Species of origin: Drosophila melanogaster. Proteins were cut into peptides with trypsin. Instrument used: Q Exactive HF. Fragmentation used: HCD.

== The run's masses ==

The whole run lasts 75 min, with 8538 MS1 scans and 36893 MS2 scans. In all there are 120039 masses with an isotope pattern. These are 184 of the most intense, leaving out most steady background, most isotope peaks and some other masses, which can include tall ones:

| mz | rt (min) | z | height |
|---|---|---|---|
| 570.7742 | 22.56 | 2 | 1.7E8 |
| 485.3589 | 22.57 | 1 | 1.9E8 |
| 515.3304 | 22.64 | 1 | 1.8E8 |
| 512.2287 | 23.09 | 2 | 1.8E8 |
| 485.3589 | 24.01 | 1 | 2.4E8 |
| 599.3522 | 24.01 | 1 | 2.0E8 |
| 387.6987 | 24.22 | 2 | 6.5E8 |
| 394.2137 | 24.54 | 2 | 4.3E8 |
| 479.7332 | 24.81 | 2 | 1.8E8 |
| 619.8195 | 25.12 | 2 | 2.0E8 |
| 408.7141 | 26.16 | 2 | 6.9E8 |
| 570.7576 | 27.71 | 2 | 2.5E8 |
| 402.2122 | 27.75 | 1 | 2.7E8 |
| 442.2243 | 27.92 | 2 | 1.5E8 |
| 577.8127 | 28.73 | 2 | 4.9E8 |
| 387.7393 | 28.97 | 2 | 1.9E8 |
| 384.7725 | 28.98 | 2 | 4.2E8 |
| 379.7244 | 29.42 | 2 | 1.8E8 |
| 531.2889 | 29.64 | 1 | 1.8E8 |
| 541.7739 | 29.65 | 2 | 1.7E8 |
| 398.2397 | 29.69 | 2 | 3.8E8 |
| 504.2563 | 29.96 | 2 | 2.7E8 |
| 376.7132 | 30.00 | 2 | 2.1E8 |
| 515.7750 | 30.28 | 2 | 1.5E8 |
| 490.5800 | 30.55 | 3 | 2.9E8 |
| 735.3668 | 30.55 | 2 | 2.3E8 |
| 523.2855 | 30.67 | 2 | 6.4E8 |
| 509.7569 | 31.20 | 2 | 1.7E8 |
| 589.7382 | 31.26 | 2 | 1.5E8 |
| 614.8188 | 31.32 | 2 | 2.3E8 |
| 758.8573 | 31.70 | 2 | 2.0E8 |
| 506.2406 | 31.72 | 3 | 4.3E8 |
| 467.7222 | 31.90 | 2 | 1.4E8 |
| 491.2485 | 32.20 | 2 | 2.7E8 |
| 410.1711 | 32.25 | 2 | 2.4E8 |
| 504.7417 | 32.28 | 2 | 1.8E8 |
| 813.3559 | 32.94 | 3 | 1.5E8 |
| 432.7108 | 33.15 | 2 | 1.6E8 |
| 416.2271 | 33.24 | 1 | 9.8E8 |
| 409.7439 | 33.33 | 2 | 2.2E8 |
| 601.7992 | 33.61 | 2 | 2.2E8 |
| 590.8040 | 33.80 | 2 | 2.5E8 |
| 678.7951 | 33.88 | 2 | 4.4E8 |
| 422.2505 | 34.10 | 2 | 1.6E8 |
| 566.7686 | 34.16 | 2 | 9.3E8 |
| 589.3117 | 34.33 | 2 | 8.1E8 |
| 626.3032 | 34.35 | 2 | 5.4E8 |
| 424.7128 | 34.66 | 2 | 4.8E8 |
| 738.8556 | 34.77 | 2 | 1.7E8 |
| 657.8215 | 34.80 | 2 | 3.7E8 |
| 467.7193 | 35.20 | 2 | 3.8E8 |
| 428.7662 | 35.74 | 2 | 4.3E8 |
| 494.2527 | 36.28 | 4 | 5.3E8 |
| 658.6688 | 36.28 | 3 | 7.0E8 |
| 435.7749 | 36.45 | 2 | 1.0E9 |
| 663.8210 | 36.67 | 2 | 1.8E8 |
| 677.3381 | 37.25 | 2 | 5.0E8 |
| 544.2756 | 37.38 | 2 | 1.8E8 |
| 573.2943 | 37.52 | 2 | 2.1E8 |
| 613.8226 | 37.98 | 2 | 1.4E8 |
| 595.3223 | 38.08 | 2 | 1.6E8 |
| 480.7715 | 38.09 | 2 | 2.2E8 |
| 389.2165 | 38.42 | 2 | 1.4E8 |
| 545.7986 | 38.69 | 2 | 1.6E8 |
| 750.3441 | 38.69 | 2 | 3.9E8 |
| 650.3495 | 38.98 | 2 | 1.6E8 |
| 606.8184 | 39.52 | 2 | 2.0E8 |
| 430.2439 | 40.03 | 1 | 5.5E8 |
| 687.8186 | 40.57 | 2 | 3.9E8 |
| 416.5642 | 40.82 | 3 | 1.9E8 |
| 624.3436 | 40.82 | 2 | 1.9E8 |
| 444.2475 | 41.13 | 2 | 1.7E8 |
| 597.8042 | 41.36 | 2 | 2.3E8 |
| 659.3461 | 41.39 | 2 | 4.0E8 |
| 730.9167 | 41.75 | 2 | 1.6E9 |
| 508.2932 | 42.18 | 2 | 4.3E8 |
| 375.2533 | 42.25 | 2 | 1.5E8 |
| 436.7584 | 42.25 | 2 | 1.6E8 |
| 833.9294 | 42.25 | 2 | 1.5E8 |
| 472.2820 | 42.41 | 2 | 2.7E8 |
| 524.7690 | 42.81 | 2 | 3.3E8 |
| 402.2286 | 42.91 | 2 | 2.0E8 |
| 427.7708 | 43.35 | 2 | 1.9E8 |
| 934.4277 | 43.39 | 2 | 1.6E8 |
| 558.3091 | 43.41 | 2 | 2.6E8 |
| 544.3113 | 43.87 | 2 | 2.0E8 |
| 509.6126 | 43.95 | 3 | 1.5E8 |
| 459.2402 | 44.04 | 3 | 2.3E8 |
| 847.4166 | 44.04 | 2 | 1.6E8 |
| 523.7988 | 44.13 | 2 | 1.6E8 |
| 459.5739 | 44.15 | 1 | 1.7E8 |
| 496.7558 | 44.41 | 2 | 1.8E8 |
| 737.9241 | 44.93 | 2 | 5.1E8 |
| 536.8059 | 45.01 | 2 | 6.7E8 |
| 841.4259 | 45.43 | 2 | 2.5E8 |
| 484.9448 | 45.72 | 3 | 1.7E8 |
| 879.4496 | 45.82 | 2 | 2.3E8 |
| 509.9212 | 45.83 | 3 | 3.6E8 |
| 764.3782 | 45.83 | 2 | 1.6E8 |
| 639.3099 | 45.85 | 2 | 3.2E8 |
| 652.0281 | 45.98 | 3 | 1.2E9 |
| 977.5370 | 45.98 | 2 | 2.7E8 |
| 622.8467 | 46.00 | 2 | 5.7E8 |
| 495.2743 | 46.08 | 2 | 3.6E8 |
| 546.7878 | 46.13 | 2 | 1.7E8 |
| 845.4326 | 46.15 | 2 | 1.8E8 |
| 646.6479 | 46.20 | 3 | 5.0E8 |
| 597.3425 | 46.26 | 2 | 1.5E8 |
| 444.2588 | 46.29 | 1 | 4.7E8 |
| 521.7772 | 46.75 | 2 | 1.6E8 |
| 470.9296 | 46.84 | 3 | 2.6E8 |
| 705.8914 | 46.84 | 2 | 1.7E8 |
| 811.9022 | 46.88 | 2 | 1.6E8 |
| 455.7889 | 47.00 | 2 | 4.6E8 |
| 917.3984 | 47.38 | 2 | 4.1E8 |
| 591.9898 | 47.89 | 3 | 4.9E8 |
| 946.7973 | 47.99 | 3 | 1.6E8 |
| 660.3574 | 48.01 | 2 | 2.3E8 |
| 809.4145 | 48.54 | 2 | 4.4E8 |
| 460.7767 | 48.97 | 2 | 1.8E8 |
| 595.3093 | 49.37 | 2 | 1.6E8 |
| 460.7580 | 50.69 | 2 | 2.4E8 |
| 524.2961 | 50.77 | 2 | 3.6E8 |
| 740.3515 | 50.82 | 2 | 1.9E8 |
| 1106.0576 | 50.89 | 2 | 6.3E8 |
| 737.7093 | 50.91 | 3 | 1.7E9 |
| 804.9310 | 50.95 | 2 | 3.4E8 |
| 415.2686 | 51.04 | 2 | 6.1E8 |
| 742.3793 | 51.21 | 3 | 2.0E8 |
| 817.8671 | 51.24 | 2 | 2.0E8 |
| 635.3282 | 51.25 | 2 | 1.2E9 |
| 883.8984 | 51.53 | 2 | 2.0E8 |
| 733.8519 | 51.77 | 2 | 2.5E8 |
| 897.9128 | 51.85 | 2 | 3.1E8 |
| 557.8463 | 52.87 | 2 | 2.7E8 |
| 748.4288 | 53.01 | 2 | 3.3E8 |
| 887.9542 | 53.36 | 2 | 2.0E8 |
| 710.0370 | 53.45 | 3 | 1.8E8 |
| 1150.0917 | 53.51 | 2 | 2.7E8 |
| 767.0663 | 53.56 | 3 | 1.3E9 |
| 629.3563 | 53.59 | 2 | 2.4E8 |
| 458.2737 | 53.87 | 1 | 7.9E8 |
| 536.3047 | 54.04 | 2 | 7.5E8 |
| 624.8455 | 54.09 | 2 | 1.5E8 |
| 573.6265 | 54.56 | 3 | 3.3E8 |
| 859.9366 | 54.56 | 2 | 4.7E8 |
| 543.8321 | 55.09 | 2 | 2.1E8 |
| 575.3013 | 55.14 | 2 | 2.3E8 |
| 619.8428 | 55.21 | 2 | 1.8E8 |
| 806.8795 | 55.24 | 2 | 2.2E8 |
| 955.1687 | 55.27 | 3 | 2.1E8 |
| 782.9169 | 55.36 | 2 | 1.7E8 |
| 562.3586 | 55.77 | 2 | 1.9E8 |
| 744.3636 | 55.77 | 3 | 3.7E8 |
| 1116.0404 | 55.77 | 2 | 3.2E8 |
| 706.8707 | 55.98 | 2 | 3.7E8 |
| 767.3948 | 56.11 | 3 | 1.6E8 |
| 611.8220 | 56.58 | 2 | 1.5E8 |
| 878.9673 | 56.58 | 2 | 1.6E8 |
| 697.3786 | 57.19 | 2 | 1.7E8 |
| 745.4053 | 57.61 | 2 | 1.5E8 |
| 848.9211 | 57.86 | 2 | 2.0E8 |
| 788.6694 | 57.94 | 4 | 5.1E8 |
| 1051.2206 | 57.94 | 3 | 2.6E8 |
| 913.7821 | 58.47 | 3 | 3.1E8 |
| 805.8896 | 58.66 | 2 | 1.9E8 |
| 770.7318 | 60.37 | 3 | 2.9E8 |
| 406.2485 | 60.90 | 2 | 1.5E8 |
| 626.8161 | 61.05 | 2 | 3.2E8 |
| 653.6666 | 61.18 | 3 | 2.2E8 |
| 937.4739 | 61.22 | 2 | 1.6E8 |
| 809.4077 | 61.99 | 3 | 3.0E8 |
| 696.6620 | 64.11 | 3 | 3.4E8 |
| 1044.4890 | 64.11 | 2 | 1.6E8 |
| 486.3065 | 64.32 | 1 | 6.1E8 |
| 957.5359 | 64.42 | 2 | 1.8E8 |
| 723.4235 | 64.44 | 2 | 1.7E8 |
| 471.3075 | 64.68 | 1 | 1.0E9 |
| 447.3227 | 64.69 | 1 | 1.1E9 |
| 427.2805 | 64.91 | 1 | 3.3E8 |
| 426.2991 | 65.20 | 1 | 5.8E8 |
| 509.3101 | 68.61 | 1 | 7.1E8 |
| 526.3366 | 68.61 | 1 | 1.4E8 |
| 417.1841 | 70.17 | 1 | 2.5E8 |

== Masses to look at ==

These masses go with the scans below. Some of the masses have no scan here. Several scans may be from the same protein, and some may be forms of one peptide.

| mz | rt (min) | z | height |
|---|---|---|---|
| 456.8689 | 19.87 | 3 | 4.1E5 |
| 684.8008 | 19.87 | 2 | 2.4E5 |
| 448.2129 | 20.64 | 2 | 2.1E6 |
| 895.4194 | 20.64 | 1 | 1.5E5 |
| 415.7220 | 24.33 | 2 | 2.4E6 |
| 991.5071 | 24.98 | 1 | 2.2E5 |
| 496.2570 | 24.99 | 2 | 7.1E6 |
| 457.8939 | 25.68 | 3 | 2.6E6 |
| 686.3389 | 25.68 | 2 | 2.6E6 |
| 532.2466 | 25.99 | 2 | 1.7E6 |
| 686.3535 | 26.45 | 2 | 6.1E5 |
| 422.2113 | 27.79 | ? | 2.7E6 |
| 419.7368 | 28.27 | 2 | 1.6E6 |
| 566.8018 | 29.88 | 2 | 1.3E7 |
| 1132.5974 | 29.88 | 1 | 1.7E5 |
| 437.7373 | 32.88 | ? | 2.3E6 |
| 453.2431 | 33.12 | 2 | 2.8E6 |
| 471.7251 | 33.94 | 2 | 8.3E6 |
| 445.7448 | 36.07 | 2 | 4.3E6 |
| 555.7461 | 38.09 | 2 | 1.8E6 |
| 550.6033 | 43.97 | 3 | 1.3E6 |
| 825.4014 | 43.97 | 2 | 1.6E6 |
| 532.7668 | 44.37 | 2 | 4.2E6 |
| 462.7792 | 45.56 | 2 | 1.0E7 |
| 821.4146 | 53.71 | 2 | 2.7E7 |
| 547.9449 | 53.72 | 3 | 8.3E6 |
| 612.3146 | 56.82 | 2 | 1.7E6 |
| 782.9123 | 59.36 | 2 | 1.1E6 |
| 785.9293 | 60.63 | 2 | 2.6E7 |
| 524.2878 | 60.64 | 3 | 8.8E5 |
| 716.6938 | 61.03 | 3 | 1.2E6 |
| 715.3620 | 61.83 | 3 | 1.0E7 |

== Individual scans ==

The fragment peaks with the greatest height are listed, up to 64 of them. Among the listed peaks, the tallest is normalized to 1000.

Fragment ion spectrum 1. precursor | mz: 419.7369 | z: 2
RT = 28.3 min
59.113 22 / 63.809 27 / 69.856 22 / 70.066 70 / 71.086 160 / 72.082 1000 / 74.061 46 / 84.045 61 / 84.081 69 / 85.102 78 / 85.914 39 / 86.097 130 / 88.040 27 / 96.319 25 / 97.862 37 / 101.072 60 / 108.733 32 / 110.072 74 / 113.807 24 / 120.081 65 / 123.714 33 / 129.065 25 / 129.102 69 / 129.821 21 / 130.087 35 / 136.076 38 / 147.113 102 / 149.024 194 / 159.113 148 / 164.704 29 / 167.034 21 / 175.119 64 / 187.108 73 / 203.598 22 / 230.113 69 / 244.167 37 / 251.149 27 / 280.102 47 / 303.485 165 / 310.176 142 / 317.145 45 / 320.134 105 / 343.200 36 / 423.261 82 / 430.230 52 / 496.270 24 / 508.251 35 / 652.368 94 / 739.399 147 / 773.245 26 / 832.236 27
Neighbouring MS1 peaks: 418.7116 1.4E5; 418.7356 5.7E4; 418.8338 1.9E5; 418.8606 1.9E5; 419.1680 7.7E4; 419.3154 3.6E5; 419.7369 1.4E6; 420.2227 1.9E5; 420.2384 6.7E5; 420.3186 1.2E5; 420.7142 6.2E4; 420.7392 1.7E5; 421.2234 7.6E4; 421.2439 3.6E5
Assigned peaks: 147.113 = y1 +K, 310.176 = y2 +Y, 423.261 = y3 +I, 652.368 = y5 +TQ, 739.399 = y6 +S, 187.108 = b2 +VS, 129.102 = y1-H2O, 130.087 = y1-NH3, 159.113 = a2, 230.113 = internal TQ, 317.145 = internal STQ, 343.200 = internal TQI, 430.230 = internal STQI, 72.082 = imm V, 74.061 = imm T, 84.045 = imm Q-NH3, 84.081 = imm K-NH3, 86.097 = imm L/I, 101.072 = imm Q, 136.076 = imm Y
Top hit: VSTQIYK
How sure: 0.98

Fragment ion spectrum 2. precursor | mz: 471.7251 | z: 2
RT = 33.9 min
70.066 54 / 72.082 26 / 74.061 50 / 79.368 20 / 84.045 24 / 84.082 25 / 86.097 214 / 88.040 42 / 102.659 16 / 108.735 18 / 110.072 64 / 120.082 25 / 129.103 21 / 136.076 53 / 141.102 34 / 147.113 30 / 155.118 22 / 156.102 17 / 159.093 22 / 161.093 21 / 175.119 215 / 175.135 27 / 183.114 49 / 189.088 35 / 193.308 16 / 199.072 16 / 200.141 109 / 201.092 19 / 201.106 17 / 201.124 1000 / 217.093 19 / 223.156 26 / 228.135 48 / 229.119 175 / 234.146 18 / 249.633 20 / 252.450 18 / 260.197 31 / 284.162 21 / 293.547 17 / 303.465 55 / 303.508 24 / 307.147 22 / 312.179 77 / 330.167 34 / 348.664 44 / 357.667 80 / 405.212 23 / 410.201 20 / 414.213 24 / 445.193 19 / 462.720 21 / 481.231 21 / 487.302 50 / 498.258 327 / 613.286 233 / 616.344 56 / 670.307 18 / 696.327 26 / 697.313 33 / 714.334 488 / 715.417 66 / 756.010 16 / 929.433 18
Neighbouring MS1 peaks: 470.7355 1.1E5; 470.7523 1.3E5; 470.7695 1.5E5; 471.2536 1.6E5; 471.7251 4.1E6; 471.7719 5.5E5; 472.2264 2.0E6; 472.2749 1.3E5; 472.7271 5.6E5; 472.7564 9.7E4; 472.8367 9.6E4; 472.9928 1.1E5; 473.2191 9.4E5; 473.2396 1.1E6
Assigned peaks: 175.119 = y1 +R, 312.179 = y2 +H, 498.258 = y3 +W, 613.286 = y4 +D, 307.147 = y4++, 714.334 = y5 +T, 357.667 = y5++, 414.213 = y6++ +L, 229.119 = b2 +DL, 330.167 = b3 +T, 445.193 = b4 +D, 481.231 = y3-NH3, 696.327 = y5-H2O, 697.313 = y5-NH3, 348.664 = y5-H2O++, 405.212 = y6-H2O++, 88.040 = a1, 201.124 = a2, 462.720 = precursor-H2O++, 74.061 = imm T, 86.097 = imm L/I, 110.072 = imm H, 159.093 = imm W
Top hit: DLTDWHR
How sure: 0.99

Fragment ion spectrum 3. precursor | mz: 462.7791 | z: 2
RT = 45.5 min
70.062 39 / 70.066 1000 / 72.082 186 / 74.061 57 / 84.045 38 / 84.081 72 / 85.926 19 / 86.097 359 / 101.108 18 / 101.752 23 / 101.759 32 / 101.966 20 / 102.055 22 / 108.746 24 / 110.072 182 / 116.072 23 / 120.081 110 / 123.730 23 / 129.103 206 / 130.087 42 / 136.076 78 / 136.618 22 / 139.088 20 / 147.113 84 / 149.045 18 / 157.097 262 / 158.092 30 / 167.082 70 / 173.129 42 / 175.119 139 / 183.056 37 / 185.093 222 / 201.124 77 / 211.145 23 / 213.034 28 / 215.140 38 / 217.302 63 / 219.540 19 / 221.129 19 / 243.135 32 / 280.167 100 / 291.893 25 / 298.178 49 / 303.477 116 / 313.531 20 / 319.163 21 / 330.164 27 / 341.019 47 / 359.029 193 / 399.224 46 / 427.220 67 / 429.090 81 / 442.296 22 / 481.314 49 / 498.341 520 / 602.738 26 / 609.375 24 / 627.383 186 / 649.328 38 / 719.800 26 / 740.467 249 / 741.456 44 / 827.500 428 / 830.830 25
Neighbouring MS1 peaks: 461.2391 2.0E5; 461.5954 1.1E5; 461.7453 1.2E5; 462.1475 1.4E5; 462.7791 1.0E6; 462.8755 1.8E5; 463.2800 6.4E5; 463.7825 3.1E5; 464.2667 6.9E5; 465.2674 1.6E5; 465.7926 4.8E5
Assigned peaks: 175.119 = y1 +R, 498.341 = y4 +PLL, 627.383 = y5 +E, 740.467 = y6 +L, 827.500 = y7 +S, 185.093 = b2 +PS, 298.178 = b3 +L, 427.220 = b4 +E, 158.092 = y1-NH3, 481.314 = y4-NH3, 609.375 = y5-H2O, 167.082 = b2-H2O, 280.167 = b3-H2O, 157.097 = a2, 399.224 = a4, 173.129 = internal SL-CO, 201.124 = internal SL, 211.145 = internal PL, 215.140 = internal LE-CO, 243.135 = internal LE, 330.164 = internal SLE, 70.066 = imm P, 84.045 = imm E-H2O, 86.097 = imm L/I, 102.055 = imm E
Top hit: PSLEPLLR
How sure: 0.99

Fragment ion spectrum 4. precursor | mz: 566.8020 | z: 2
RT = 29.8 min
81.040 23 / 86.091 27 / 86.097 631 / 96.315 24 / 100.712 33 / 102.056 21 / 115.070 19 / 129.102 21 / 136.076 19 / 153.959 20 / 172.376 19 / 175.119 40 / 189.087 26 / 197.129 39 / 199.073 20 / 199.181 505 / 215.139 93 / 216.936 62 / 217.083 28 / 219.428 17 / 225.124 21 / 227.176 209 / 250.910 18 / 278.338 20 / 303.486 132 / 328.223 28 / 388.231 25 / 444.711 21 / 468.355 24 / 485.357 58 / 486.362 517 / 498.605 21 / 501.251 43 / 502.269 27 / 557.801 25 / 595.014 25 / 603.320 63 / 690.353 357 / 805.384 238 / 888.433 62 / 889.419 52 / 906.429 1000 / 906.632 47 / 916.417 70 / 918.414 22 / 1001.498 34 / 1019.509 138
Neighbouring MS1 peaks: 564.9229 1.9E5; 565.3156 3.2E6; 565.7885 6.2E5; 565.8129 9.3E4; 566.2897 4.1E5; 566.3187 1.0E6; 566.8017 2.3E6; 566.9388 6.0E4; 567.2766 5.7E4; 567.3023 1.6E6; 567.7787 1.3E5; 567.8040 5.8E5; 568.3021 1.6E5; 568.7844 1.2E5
Assigned peaks: 175.119 = y1 +R, 388.231 = y3 +NV, 502.269 = y4 +N, 603.320 = y5 +T, 690.353 = y6 +S, 805.384 = y7 +D, 906.429 = y8 +T, 1019.509 = y9 +L, 227.176 = b2 +IL, 328.223 = b3 +T, 444.711 = y8-H2O++, 1001.498 = y9-H2O, 501.251 = y9-H2O++, 199.181 = a2, 557.801 = precursor-H2O++, 189.087 = internal ST, 197.129 = internal LT-H2O, 199.073 = internal TD-H2O, 215.139 = internal LT, 217.083 = internal TD, 86.097 = imm L/I
Top hit: ILTDSTNNVR
How sure: 0.99

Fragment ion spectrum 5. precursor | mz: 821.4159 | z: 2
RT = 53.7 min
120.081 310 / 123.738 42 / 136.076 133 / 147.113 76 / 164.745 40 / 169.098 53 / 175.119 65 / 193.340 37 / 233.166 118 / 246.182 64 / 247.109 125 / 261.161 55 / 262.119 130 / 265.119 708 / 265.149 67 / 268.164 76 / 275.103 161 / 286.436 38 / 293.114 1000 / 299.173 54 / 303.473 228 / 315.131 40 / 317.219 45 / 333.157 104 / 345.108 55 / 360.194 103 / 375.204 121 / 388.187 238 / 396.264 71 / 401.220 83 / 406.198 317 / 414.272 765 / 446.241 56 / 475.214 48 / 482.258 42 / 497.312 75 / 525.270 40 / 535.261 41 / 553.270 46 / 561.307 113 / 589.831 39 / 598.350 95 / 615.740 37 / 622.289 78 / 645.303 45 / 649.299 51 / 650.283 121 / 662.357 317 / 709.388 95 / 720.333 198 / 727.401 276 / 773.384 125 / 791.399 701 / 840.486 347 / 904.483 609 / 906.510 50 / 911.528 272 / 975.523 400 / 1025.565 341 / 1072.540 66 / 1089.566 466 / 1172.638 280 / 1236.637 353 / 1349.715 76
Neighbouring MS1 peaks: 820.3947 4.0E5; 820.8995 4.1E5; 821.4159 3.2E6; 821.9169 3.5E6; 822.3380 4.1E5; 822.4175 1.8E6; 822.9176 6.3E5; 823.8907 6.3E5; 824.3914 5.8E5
Assigned peaks: 147.113 = y1 +K, 246.182 = y2 +V, 317.219 = y3 +A, 414.272 = y4 +P, 561.307 = y5 +M[+15.9949], 662.357 = y6 +T, 791.399 = y7 +E, 904.483 = y8 +I, 975.523 = y9 +A, 1089.566 = y10 +N, 1236.637 = y11 +F, 1349.715 = y12 +L, 293.114 = b2 +EY, 406.198 = b3 +L, 553.270 = b4 +F, 396.264 = y4-H2O, 497.312 = y5-CH4SO, 727.401 = y7-CH4SO, 773.384 = y7-H2O, 840.486 = y8-CH4SO, 911.528 = y9-CH4SO, 1025.565 = y10-CH4SO, 1072.540 = y10-NH3, 1172.638 = y11-CH4SO, 275.103 = b2-H2O, 388.187 = b3-H2O, 535.261 = b4-H2O, 649.299 = b5-H2O, 650.283 = b5-NH3, 720.333 = b6-H2O, 265.119 = a2, 525.270 = a4, 169.098 = internal PA, 233.166 = internal LF-CO, 261.161 = internal LF, 262.119 = internal FN, 268.164 = internal PAV, 299.173 = internal NAI, 333.157 = internal FNA, 375.204 = internal LFN, 446.241 = internal LFNA, 120.081 = imm F, 136.076 = imm Y
Top hit: EYLFNAIETM[+15.9949]PAVK
How sure: 0.99

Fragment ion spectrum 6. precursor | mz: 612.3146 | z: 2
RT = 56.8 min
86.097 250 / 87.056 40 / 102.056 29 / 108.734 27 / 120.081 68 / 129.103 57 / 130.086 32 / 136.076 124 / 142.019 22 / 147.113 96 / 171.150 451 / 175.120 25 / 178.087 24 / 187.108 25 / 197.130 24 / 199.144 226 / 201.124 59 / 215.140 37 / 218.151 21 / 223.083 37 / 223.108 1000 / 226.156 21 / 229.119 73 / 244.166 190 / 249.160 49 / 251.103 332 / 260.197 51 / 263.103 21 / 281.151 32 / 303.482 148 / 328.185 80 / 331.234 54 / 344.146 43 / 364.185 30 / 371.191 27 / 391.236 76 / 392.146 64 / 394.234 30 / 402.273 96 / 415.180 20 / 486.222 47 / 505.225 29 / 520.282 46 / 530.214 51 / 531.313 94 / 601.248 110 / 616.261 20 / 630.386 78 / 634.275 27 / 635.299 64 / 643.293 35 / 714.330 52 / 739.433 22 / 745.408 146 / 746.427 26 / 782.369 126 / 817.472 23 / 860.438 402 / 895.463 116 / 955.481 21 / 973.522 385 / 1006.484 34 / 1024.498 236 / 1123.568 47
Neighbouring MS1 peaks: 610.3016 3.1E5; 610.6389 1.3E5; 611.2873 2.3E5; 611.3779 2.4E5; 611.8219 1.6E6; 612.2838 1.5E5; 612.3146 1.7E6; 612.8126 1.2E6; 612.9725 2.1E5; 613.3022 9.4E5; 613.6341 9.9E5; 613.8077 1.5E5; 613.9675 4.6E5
Assigned peaks: 147.113 = y1 +K, 260.197 = y2 +I, 331.234 = y3 +A, 402.273 = y4 +A, 531.313 = y5 +E, 630.386 = y6 +V, 745.408 = y7 +D, 860.438 = y8 +D, 973.522 = y9 +L, 251.103 = b2 +SY, 364.185 = b3 +L, 129.103 = y1-H2O, 130.086 = y1-NH3, 223.108 = a2, 201.124 = internal LD-CO, 229.119 = internal LD, 344.146 = internal LDD, 371.191 = internal VEAA, 415.180 = internal DVEA, 86.097 = imm L/I, 102.056 = imm E, 136.076 = imm Y
Top hit: SYLDDVEAAIK
How sure: 0.99
Further peaks fit a co-eluting peptide: VVELFDEFPK [z=2] - 199.144 = b2, 244.166 = y2, 328.185 = b3, 391.236 = y3, 782.369 = y6, 895.463 = y7, 1024.498 = y8, 1123.568 = y9

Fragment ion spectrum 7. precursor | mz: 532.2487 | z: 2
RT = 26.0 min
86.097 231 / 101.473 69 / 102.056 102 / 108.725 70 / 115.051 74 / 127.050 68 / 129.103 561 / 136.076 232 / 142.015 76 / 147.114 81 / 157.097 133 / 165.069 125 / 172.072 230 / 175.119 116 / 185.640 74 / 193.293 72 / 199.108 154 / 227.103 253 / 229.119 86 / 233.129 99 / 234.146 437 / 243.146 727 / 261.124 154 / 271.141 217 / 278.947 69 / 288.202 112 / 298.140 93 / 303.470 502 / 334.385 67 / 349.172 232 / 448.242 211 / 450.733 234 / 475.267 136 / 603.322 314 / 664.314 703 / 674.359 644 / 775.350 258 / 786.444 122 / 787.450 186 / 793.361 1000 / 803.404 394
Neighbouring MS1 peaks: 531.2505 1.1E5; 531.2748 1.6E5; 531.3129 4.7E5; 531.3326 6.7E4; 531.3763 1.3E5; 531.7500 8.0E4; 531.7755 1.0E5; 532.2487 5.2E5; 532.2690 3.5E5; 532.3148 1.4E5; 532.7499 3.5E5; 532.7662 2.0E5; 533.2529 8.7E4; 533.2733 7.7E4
Assigned peaks: 147.114 = y1 +K, 234.146 = y2 +S, 349.172 = y3 +D, 448.242 = y4 +V, 664.314 = y6 +SE, 793.361 = y7 +E, 115.051 = b2 +GG, 172.072 = b3 +G, 271.141 = b4 +V, 129.103 = y1-H2O, 775.350 = y7-H2O, 243.146 = a4, 102.056 = imm E
Top hit: GGGVESEVDSK
How sure: 0.99
Further peaks fit a co-eluting peptide: YPEAGAGTAAR [z=2] - 175.119 = y1, 261.124 = b2, 475.267 = y5, 603.322 = y7, 674.359 = y8, 803.404 = y9

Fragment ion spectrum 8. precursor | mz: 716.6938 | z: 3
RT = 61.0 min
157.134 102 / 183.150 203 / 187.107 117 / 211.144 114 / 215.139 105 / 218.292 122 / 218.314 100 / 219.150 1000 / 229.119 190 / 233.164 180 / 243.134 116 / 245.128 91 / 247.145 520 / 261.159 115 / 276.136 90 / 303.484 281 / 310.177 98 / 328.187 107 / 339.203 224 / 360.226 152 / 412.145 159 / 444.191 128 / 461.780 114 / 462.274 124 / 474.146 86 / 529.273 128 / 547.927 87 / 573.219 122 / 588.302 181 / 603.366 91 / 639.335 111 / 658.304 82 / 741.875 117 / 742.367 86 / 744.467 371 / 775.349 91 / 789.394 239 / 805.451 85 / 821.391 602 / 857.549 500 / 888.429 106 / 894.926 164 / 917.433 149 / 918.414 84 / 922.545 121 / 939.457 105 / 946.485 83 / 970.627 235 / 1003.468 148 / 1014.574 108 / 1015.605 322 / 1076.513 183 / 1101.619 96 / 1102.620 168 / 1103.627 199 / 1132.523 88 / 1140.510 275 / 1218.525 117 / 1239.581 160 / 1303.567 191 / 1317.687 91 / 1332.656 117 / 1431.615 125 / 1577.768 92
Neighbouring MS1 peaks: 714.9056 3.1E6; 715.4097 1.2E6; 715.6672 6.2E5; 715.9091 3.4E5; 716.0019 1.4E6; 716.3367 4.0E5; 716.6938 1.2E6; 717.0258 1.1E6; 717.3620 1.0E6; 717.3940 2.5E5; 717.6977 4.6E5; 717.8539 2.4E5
Assigned peaks: 310.177 = y2 +YK, 775.349 = y5 +W[+3.9949]QM[+15.9949], 888.429 = y6 +I, 1003.468 = y7 +D, 1140.510 = y8 +H, 1303.567 = y9 +Y, 1431.615 = y10 +Q, 821.391 = y12++ +PI, 894.926 = y13++ +F, 247.145 = b2 +FV, 360.226 = b3 +I, 939.457 = y7-CH4SO, 1076.513 = y8-CH4SO, 1239.581 = y9-CH4SO, 1577.768 = y12-CH4SO, 789.394 = y12-CH4SO++, 219.150 = a2, 339.203 = internal PIQ
Top hit: FVIFPIQYHDIW[+3.9949]QM[+15.9949]YK
How sure: 0.90

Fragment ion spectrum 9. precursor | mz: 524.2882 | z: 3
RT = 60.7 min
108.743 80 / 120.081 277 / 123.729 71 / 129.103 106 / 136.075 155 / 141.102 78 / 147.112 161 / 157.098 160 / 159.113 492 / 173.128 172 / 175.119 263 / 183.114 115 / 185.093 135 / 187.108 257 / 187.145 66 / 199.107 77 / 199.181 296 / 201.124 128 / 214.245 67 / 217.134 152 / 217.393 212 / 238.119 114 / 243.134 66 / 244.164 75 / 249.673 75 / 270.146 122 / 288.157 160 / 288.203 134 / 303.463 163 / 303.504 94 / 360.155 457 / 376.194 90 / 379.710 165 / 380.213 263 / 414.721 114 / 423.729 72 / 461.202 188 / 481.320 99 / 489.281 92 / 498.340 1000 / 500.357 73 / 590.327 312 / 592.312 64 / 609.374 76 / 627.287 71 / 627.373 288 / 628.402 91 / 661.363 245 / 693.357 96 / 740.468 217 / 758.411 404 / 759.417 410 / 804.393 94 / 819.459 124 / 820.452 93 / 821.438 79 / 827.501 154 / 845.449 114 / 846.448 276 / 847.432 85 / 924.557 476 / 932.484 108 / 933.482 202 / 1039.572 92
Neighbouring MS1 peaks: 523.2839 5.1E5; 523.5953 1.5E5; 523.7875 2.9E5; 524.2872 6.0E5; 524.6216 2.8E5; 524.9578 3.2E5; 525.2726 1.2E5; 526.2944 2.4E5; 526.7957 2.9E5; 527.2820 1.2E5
Compared with scan 3, this peptide measures about 646.30 Da heavier. Recurring here: that scan's y1, y4, y5, y6 and y7.
Assigned peaks: 175.119 = y1 +R, 288.203 = y2 +L, 498.340 = y4 +PL, 249.673 = y4++, 627.373 = y5 +E, 740.468 = y6 +L, 827.501 = y7 +S, 924.557 = y8 +P, 1039.572 = y9 +D, 187.108 = b2 +SV, 288.157 = b3 +T, 481.320 = y4-NH3, 609.374 = y5-H2O, 270.146 = b3-H2O, 159.113 = a2, 360.155 = internal PFD, 461.202 = internal TPFD, 120.081 = imm F
Top hit: SVTPFDPSLEPLLR
How sure: 0.99
Further peaks fit a co-eluting peptide: LSSPATLNSR [z=2] - 201.124 = b2, 376.194 = y3, 489.281 = y4, 590.327 = y5, 661.363 = y6, 758.411 = y7, 845.449 = y8, 932.484 = y9

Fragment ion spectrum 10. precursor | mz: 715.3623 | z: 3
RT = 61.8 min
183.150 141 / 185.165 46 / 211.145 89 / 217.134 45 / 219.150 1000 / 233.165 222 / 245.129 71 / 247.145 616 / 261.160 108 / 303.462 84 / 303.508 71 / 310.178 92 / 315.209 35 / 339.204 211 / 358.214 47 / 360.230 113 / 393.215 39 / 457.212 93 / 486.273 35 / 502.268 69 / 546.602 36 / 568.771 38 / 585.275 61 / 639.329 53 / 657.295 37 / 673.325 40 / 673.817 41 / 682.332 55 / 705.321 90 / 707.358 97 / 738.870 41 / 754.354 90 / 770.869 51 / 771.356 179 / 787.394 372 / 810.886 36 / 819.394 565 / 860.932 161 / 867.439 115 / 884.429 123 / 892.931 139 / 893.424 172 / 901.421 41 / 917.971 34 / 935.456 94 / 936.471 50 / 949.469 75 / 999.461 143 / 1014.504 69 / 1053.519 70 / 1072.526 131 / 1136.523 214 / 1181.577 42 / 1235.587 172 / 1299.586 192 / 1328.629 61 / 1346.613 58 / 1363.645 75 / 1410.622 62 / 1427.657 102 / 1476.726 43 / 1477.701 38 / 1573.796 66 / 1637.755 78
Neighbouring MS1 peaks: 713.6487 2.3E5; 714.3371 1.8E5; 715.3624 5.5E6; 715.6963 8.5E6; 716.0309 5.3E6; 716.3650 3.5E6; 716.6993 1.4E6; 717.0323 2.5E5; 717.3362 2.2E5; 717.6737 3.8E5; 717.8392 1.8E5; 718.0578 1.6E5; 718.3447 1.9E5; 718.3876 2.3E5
Against scan 8, this peptide measures about 3.99 Da lighter. Shared peaks include that scan's b2, b3 and y2. Shifted by that mass: scan 8's y5 to 771.356, y6 to 884.429, y7 to 999.461, y8 to 1136.523, y9 to 1299.586.
Assigned peaks: 310.178 = y2 +YK, 457.212 = y3 +M[+15.9949], 585.275 = y4 +Q, 771.356 = y5 +W, 884.429 = y6 +I, 999.461 = y7 +D, 1136.523 = y8 +H, 568.771 = y8++, 1299.586 = y9 +Y, 1427.657 = y10 +Q, 770.869 = y11++ +I, 1637.755 = y12 +P, 819.394 = y12++, 892.931 = y13++ +F, 949.469 = y14++ +I, 247.145 = b2 +FV, 360.230 = b3 +I, 917.971 = b14++, 393.215 = y3-CH4SO, 707.358 = y5-CH4SO, 1072.526 = y8-CH4SO, 1235.587 = y9-CH4SO, 1363.645 = y10-CH4SO, 1410.622 = y10-NH3, 705.321 = y10-H2O++, 1476.726 = y11-CH4SO, 738.870 = y11-CH4SO++, 787.394 = y12-CH4SO++, 810.886 = y12-NH3++, 860.932 = y13-CH4SO++, 219.150 = a2, 183.150 = internal PI-CO, 211.145 = internal PI, 217.134 = internal FP-CO, 233.165 = internal IF-CO, 245.129 = internal FP, 261.160 = internal IF, 339.204 = internal PIQ, 358.214 = internal IFP, 486.273 = internal FPIQ, 502.268 = internal PIQY, 639.329 = internal PIQYH, 754.354 = internal PIQYHD
Top hit: FVIFPIQYHDIWQM[+15.9949]YK
How sure: 0.99

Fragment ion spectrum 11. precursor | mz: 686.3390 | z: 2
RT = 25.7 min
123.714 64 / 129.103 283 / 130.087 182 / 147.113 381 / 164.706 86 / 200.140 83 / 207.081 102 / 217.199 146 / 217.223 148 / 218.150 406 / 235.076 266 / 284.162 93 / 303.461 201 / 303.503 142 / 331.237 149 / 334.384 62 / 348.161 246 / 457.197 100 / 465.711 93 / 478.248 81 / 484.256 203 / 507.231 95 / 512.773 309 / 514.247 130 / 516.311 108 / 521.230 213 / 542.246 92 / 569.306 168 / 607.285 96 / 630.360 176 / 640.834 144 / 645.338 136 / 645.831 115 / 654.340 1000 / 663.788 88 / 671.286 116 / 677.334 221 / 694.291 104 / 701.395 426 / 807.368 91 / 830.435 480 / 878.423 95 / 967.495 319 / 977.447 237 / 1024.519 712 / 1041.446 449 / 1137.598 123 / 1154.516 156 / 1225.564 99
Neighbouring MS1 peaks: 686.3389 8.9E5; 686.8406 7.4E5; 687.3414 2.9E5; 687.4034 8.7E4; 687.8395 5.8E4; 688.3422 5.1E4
Assigned peaks: 147.113 = y1 +K, 218.150 = y2 +A, 331.237 = y3 +L, 516.311 = y5 +GQ, 630.360 = y6 +N, 701.395 = y7 +A, 830.435 = y8 +E, 967.495 = y9 +H, 484.256 = y9++, 1024.519 = y10 +G, 1137.598 = y11 +I, 569.306 = y11++, 235.076 = b2 +M[+15.9949]S, 348.161 = b3 +I, 542.246 = b5 +GH, 671.286 = b6 +E, 457.197 = b9++ +ANG, 1041.446 = b10 +Q, 521.230 = b10++, 1154.516 = b11 +L, 1225.564 = b12 +A, 129.103 = y1-H2O, 130.087 = y1-NH3, 200.140 = y2-H2O, 284.162 = b3-CH4SO, 607.285 = b6-CH4SO, 977.447 = b10-CH4SO, 207.081 = a2, 514.247 = a5, 654.340 = precursor-CH4SO++, 677.334 = precursor-H2O++
Top hit: M[+15.9949]SIGHEANGQLAK
How sure: 0.99

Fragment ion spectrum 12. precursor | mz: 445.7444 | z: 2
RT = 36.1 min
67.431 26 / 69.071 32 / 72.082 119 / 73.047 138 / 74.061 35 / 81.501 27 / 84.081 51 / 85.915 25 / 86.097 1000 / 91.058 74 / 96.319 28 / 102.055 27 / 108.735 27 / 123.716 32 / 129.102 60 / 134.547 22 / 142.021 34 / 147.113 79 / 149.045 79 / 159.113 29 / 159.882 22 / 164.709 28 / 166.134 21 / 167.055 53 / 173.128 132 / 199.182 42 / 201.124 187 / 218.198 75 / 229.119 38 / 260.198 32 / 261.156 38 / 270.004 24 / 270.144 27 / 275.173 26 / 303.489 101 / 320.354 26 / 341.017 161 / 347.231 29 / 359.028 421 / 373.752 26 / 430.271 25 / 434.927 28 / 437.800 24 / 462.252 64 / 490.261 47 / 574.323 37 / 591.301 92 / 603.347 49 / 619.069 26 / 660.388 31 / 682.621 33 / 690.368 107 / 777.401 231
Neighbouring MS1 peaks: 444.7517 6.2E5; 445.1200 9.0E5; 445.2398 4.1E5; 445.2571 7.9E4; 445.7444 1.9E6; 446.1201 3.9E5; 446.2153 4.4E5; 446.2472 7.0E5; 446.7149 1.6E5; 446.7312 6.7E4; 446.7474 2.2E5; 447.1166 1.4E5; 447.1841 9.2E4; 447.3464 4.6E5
Assigned peaks: 147.113 = y1 +K, 260.198 = y2 +L, 347.231 = y3 +S, 591.301 = y5 +ED, 690.368 = y6 +V, 777.401 = y7 +S, 201.124 = b2 +IS, 129.102 = y1-H2O, 173.128 = a2, 229.119 = internal VE, 72.082 = imm V, 84.081 = imm K-NH3, 86.097 = imm L/I, 102.055 = imm E
Top hit: ISVEDSLK
How sure: 0.99

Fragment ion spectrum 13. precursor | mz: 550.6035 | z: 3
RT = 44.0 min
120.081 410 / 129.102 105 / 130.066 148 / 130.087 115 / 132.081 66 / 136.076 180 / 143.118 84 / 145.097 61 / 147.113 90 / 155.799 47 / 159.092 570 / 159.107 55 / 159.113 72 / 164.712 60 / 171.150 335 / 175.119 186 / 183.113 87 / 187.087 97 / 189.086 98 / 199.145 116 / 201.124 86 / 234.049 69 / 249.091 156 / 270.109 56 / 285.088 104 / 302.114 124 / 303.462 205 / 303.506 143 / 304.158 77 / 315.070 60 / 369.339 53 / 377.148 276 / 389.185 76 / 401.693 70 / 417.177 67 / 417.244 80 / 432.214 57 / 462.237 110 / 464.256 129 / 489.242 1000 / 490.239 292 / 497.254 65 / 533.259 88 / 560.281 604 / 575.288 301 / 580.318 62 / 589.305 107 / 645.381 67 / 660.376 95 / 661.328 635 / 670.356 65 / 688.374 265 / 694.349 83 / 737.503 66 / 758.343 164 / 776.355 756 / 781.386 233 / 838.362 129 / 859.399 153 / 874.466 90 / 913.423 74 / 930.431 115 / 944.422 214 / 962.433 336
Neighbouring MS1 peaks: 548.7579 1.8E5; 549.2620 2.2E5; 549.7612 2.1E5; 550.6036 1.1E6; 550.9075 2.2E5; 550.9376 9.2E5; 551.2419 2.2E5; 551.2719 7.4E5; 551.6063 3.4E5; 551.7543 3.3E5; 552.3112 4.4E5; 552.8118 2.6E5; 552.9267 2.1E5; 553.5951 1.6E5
Assigned peaks: 175.119 = y1 +R, 304.158 = y2 +E, 432.214 = y3 +Q, 489.242 = y4 +G, 560.281 = y5 +A, 661.328 = y6 +T, 776.355 = y7 +D, 962.433 = y8 +W, 199.145 = b2 +VV, 575.288 = b5 +TM[+15.9949]Q, 688.374 = b6 +I, 758.343 = y7-H2O, 944.422 = y8-H2O, 670.356 = b6-H2O, 171.150 = a2, 660.376 = a6, 183.113 = internal VT-H2O, 201.124 = internal VT, 249.091 = internal TM[+15.9949], 302.114 = internal WD, 377.148 = internal TM[+15.9949]Q, 389.185 = internal M[+15.9949]QI, 159.092 = imm W
Top hit: VVTM[+15.9949]QIWDTAGQER
How sure: 0.99

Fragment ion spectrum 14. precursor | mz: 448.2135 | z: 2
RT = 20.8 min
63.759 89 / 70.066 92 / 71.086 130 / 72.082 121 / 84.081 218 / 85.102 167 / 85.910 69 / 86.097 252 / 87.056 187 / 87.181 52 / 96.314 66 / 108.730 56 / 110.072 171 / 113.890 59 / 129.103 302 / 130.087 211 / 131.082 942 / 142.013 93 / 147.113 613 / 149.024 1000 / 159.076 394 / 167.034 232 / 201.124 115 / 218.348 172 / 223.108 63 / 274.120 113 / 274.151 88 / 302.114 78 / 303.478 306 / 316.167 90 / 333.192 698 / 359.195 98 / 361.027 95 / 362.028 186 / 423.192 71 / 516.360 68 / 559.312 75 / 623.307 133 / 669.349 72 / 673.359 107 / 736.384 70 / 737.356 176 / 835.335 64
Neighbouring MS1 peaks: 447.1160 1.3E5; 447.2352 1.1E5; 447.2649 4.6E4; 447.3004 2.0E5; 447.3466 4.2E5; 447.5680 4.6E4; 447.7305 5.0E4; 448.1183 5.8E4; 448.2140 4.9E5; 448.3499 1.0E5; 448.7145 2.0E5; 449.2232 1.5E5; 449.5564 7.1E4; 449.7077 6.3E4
Assigned peaks: 147.113 = y1 +K, 423.192 = y3 +M[+15.9949]E, 623.307 = y5 +SL, 737.356 = y6 +N, 159.076 = b2 +SA, 129.103 = y1-H2O, 130.087 = y1-NH3, 359.195 = y3-CH4SO, 559.312 = y5-CH4SO, 131.082 = a2, 84.081 = imm K-NH3, 86.097 = imm L/I, 87.056 = imm N
Top hit: SANSLM[+15.9949]EK
How sure: 0.98

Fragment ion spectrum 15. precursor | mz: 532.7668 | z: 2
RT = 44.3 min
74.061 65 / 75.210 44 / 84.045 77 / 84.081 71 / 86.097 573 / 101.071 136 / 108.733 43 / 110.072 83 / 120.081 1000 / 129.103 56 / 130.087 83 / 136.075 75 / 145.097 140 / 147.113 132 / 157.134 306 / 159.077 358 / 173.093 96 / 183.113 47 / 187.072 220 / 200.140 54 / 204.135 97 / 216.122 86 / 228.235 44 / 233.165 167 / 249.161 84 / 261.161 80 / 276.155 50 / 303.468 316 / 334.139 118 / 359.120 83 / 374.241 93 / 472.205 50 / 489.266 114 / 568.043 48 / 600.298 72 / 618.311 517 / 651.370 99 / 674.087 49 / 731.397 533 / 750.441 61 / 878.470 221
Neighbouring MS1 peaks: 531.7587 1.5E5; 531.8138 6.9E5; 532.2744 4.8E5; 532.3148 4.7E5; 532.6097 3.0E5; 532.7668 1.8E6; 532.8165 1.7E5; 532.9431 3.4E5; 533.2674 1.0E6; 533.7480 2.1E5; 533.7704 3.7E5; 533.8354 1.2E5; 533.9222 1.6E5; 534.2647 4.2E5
Assigned peaks: 147.113 = y1 +K, 374.241 = y3 +NI, 489.266 = y4 +D, 618.311 = y5 +E, 731.397 = y6 +L, 878.470 = y7 +F, 187.072 = b2 +DA, 334.139 = b3 +F, 129.103 = y1-H2O, 130.087 = y1-NH3, 600.298 = y5-H2O, 159.077 = a2, 233.165 = internal FL-CO, 261.161 = internal FL, 359.120 = internal EDN, 472.205 = internal LEDN, 84.045 = imm E-H2O, 84.081 = imm K-NH3, 86.097 = imm L/I, 120.081 = imm F
Top hit: DAFLEDNIK
How sure: 0.99

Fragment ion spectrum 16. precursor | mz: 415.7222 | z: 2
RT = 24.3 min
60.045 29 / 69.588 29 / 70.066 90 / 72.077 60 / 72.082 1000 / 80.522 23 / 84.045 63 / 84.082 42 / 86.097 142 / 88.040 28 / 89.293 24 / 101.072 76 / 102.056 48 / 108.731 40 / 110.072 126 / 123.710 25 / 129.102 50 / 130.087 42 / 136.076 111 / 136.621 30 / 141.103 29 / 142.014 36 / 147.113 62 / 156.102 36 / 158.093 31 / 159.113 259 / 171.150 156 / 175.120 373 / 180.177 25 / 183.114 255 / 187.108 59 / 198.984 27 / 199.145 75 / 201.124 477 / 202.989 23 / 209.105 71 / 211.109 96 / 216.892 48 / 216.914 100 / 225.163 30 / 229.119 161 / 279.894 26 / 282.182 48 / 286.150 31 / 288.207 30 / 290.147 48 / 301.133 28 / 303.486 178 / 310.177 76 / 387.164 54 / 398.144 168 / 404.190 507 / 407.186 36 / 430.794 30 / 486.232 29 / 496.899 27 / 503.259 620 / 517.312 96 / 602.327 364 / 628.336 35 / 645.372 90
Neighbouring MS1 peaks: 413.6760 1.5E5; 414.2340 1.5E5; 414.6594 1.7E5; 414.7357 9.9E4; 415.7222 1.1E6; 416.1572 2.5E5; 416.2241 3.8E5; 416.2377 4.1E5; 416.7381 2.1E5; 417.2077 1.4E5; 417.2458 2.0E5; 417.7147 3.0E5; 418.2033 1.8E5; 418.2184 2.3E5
Assigned peaks: 175.120 = y1 +R, 290.147 = y2 +D, 404.190 = y3 +N, 503.259 = y4 +V, 602.327 = y5 +V, 229.119 = b2 +EV, 158.093 = y1-NH3, 387.164 = y3-NH3, 486.232 = y4-NH3, 211.109 = b2-H2O, 310.177 = b3-H2O, 102.056 = a1, 201.124 = a2, 171.150 = internal VV-CO, 199.145 = internal VV, 72.082 = imm V, 84.045 = imm E-H2O, 88.040 = imm D
Top hit: EVVVNDR
How sure: 0.99

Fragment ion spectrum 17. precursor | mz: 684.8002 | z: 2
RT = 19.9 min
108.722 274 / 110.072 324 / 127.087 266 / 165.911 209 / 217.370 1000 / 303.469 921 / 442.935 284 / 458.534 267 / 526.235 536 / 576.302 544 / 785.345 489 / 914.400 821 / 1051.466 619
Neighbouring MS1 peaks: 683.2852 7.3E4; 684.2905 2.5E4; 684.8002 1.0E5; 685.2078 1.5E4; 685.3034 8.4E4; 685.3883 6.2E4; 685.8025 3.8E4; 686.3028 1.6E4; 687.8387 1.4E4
Assigned peaks: 785.345 = y6, 914.400 = y7 +E, 1051.466 = y8 +H, 526.235 = y8++, 127.087 = a2, 110.072 = imm H
Top hit: GPYHETNEHER
How sure: 0.90

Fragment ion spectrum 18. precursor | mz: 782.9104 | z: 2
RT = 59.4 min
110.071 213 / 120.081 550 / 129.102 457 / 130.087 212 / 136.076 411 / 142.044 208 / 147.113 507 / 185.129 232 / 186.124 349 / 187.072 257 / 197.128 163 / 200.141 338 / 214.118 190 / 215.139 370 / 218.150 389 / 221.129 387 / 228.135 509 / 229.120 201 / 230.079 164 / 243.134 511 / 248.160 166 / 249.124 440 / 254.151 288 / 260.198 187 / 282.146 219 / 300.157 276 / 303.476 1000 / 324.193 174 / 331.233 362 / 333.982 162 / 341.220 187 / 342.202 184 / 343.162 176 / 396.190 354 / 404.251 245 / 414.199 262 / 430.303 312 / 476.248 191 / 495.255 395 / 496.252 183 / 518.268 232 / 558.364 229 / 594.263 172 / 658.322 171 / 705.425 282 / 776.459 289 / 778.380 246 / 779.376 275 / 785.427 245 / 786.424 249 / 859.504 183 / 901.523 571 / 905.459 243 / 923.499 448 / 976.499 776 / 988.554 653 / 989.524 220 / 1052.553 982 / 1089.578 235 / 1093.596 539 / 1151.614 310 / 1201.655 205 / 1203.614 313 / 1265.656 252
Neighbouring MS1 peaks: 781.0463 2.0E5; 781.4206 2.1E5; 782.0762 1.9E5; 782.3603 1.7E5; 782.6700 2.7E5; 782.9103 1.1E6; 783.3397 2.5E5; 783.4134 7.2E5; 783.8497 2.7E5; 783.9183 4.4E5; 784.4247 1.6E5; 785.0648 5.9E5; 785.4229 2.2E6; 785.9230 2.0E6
Assigned peaks: 147.113 = y1 +K, 218.150 = y2 +A, 331.233 = y3 +I, 430.303 = y4 +V, 558.364 = y5 +Q, 705.425 = y6 +F, 776.459 = y7 +A, 923.499 = y8 +M[+15.9949], 1052.553 = y9 +E, 1151.614 = y10 +V, 1265.656 = y11 +N, 187.072 = b2 +EG, 300.157 = b3 +I, 414.199 = b4 +N, 129.102 = y1-H2O, 130.087 = y1-NH3, 200.141 = y2-H2O, 859.504 = y8-CH4SO, 988.554 = y9-CH4SO, 518.268 = y9-NH3++, 1201.655 = y11-CH4SO, 282.146 = b3-H2O, 396.190 = b4-H2O, 495.255 = b5-H2O, 341.220 = internal QVI, 343.162 = internal NVE, 120.081 = imm F
Top hit: EGINVEM[+15.9949]AFQVIAK
How sure: 0.90

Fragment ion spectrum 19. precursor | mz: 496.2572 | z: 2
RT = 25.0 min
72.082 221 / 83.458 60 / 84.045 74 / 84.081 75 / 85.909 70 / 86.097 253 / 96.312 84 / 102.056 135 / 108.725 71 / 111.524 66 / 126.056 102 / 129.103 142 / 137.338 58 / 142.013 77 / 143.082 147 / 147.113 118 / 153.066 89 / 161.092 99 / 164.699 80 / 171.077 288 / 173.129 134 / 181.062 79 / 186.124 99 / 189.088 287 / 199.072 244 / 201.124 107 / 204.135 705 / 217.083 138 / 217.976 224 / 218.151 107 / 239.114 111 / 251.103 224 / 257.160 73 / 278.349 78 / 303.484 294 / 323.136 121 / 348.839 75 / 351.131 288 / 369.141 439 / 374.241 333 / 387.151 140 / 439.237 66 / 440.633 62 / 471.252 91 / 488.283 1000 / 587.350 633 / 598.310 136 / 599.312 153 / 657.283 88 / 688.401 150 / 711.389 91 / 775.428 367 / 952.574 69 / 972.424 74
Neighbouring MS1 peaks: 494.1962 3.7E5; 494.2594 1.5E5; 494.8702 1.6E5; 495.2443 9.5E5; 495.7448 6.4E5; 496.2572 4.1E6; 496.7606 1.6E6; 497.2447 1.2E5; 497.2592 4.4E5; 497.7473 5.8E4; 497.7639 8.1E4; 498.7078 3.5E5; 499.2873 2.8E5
Assigned peaks: 147.113 = y1 +K, 204.135 = y2 +G, 374.241 = y4 +GI, 488.283 = y5 +N, 587.350 = y6 +V, 688.401 = y7 +T, 775.428 = y8 +S, 217.083 = b2 +ES, 129.103 = y1-H2O, 186.124 = y2-H2O, 471.252 = y5-NH3, 199.072 = b2-H2O, 387.151 = b4-H2O, 657.283 = b7-H2O, 102.056 = a1, 189.088 = a2, 173.129 = internal TV-CO, 201.124 = internal TV, 72.082 = imm V, 84.045 = imm E-H2O, 84.081 = imm K-NH3, 86.097 = imm L/I
Top hit: ESSTVNGIGK
How sure: 0.99

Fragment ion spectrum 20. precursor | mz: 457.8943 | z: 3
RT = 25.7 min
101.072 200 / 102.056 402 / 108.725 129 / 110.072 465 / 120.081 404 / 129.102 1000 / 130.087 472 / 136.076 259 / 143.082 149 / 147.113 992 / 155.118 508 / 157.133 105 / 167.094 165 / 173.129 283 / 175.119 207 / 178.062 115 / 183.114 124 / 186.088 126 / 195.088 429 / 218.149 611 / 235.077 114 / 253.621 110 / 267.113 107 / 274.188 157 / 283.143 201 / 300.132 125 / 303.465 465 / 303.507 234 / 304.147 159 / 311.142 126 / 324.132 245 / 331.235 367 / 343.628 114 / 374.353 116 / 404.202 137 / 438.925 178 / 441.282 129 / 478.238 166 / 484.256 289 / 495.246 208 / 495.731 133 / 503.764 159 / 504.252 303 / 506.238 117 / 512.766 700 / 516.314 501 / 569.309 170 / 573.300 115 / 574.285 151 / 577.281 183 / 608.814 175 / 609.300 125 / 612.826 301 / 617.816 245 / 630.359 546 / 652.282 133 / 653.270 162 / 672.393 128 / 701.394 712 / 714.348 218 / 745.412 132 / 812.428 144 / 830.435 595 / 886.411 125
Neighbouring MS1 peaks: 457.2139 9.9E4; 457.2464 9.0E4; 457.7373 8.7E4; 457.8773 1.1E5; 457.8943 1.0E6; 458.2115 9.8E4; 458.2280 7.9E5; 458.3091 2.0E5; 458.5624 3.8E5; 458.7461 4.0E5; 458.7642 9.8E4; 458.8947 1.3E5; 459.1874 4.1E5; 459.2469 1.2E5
The same neutral mass as scan 11, in a different charge state and at about the same time. The peaks in common include scan 11's y2, y3, y5, y6, y7, y8, y9++ and y11++.
Assigned peaks: 147.113 = y1 +K, 218.149 = y2 +A, 331.235 = y3 +L, 516.314 = y5 +GQ, 630.359 = y6 +N, 701.394 = y7 +A, 830.435 = y8 +E, 484.256 = y9++ +H, 512.766 = y10++ +G, 569.309 = y11++ +I, 612.826 = y12++ +S, 235.077 = b2 +M[+15.9949]S, 129.102 = y1-H2O, 130.087 = y1-NH3, 441.282 = y4-H2O, 812.428 = y8-H2O, 503.764 = y10-H2O++, 504.252 = y10-NH3++, 653.270 = b6-H2O, 167.094 = internal GH-CO, 186.088 = internal AN, 195.088 = internal GH, 300.132 = internal NGQ, 324.132 = internal GHE, 101.072 = imm Q, 102.056 = imm E, 110.072 = imm H
Top hit: M[+15.9949]SIGHEANGQLAK
How sure: 0.99

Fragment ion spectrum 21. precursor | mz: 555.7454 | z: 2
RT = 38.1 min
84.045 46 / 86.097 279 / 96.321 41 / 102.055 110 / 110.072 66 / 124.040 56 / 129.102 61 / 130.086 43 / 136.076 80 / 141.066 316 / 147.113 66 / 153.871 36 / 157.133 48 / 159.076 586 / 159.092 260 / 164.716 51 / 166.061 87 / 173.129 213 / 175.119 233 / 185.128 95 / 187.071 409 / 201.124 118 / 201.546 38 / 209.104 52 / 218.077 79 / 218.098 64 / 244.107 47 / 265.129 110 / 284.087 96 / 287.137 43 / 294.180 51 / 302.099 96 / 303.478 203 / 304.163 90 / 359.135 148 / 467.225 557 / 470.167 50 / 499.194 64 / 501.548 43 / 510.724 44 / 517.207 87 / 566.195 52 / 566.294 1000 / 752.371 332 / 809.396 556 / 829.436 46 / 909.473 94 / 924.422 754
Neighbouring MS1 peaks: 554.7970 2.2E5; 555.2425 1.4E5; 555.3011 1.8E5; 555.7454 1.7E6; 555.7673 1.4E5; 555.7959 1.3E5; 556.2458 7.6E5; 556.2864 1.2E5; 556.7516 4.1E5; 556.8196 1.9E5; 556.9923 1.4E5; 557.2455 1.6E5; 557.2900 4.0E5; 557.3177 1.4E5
Assigned peaks: 175.119 = y1 +R, 304.163 = y2 +E, 467.225 = y3 +Y, 566.294 = y4 +V, 752.371 = y5 +W, 809.396 = y6 +G, 924.422 = y7 +D, 187.071 = b2 +GE, 302.099 = b3 +D, 287.137 = y2-NH3, 284.087 = b3-H2O, 159.076 = a2, 244.107 = internal GW, 359.135 = internal DGW, 84.045 = imm E-H2O, 102.055 = imm E, 136.076 = imm Y, 159.092 = imm W
Top hit: GEDGWVYER
How sure: 0.99

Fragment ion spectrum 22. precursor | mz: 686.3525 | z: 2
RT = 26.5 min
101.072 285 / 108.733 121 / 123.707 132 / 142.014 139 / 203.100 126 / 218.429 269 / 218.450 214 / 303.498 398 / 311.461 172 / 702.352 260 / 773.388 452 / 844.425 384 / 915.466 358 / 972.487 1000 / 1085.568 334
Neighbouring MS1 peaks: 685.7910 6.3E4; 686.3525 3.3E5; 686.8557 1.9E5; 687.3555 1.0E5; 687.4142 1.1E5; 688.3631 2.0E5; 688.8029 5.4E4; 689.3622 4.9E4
Assigned peaks: 702.352 = y6, 773.388 = y7 +A, 844.425 = y8 +A, 915.466 = y9 +A, 972.487 = y10 +G, 1085.568 = y11 +I, 101.072 = imm Q
Top hit: ASQIGAAASPQSQR
How sure: 0.90

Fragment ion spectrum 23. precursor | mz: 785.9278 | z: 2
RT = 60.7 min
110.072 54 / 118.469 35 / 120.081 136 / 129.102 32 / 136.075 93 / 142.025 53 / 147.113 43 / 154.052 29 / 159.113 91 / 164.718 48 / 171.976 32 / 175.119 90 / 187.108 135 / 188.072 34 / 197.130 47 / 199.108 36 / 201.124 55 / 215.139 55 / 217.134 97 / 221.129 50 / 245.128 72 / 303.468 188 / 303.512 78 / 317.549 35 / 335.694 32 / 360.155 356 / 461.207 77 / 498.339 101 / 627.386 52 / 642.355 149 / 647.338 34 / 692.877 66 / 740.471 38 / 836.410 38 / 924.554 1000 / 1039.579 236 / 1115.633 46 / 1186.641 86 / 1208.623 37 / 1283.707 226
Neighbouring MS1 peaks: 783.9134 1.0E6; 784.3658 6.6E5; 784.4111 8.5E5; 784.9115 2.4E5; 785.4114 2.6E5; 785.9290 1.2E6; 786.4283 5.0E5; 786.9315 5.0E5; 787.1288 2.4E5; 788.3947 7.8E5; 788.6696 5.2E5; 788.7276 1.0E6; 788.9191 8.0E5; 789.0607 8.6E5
The same neutral mass as scan 9, at another charge and at about the same time. The peaks in common include scan 9's b2, y1, y4, y5, y6, y8 and y9.
Assigned peaks: 175.119 = y1 +R, 498.339 = y4 +PLL, 627.386 = y5 +E, 740.471 = y6 +L, 924.554 = y8 +PS, 1039.579 = y9 +D, 1186.641 = y10 +F, 1283.707 = y11 +P, 642.355 = y11++, 692.877 = y12++ +T, 187.108 = b2 +SV, 159.113 = a2, 199.108 = internal TP, 201.124 = internal VT, 217.134 = internal PF-CO, 245.128 = internal PF, 360.155 = internal PFD, 461.207 = internal TPFD, 120.081 = imm F
Top hit: SVTPFDPSLEPLLR
How sure: 0.99

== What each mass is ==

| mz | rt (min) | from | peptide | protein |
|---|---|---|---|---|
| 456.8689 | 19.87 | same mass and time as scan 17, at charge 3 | GPYHETNEHER | CG32486 |
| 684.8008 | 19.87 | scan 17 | GPYHETNEHER | CG32486 |
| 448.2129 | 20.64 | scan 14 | SANSLM[+15.9949]EK | RnrS |
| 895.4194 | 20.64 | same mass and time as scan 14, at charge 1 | SANSLM[+15.9949]EK | RnrS |
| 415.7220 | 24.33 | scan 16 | EVVVNDR | Rab7 |
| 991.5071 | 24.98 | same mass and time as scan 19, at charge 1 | ESSTVNGIGK | RnrS |
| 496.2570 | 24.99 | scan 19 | ESSTVNGIGK | RnrS |
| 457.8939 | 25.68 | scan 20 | M[+15.9949]SIGHEANGQLAK | RnrS |
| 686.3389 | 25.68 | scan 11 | M[+15.9949]SIGHEANGQLAK | RnrS |
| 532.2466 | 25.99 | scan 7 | GGGVESEVDSK | sgll |
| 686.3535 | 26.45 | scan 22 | ASQIGAAASPQSQR | sgll |
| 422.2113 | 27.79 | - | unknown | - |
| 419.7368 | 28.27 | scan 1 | VSTQIYK | CG32486 |
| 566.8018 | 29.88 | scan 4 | ILTDSTNNVR | RnrS |
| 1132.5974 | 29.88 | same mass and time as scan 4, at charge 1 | ILTDSTNNVR | RnrS |
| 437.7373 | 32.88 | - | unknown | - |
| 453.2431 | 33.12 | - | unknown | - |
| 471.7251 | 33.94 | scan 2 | DLTDWHR | RnrS |
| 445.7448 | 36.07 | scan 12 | ISVEDSLK | sgll |
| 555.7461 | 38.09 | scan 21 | GEDGWVYER | sgll |
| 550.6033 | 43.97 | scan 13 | VVTM[+15.9949]QIWDTAGQER | Rab7 |
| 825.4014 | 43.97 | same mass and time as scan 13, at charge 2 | VVTM[+15.9949]QIWDTAGQER | Rab7 |
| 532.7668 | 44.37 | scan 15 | DAFLEDNIK | sgll |
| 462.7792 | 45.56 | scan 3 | PSLEPLLR | RnrS |
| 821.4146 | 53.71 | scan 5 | EYLFNAIETM[+15.9949]PAVK | RnrS |
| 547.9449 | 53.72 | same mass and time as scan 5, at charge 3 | EYLFNAIETM[+15.9949]PAVK | RnrS |
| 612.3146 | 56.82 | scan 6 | SYLDDVEAAIK | sgll |
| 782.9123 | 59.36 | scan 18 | EGINVEM[+15.9949]AFQVIAK | Rab7 |
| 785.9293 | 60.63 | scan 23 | SVTPFDPSLEPLLR | RnrS |
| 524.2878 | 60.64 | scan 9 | SVTPFDPSLEPLLR | RnrS |
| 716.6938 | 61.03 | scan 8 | FVIFPIQYHDIW[+3.9949]QM[+15.9949]YK | RnrS |
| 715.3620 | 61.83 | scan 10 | FVIFPIQYHDIWQM[+15.9949]YK | RnrS |

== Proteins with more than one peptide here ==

- Scans 1 and 17: 2 peptides of Zinc finger TRAF-type-containing protein 1 homolog (CG32486, Q9VZV5). These scans cover residues 221-231 and 357-363 of its 412 residues.
- Scans 2, 3, 4, 5, 8, 9, 10, 11, 14, 19, 20 and 23: 9 peptides of Ribonucleoside-diphosphate reductase subunit M2 (RnrS, P48592). These scans cover residues 23-32, 34-78, 84-99, 116-122 and 195-208 of its 393 residues.
- Scans 6, 7, 12, 15, 21 and 22: 6 peptides of pyridoxal 5'-phosphate synthase (sgll, Q9VHZ5). These scans cover residues 31-39, 134-141, 149-162, 167-177, 220-230 and 235-243 of its 246 residues.
- Scans 13, 16 and 18: 3 peptides of Ras-related protein Rab7 (Rab7, O76742). These scans cover residues 49-69 and 158-171 of its 207 residues.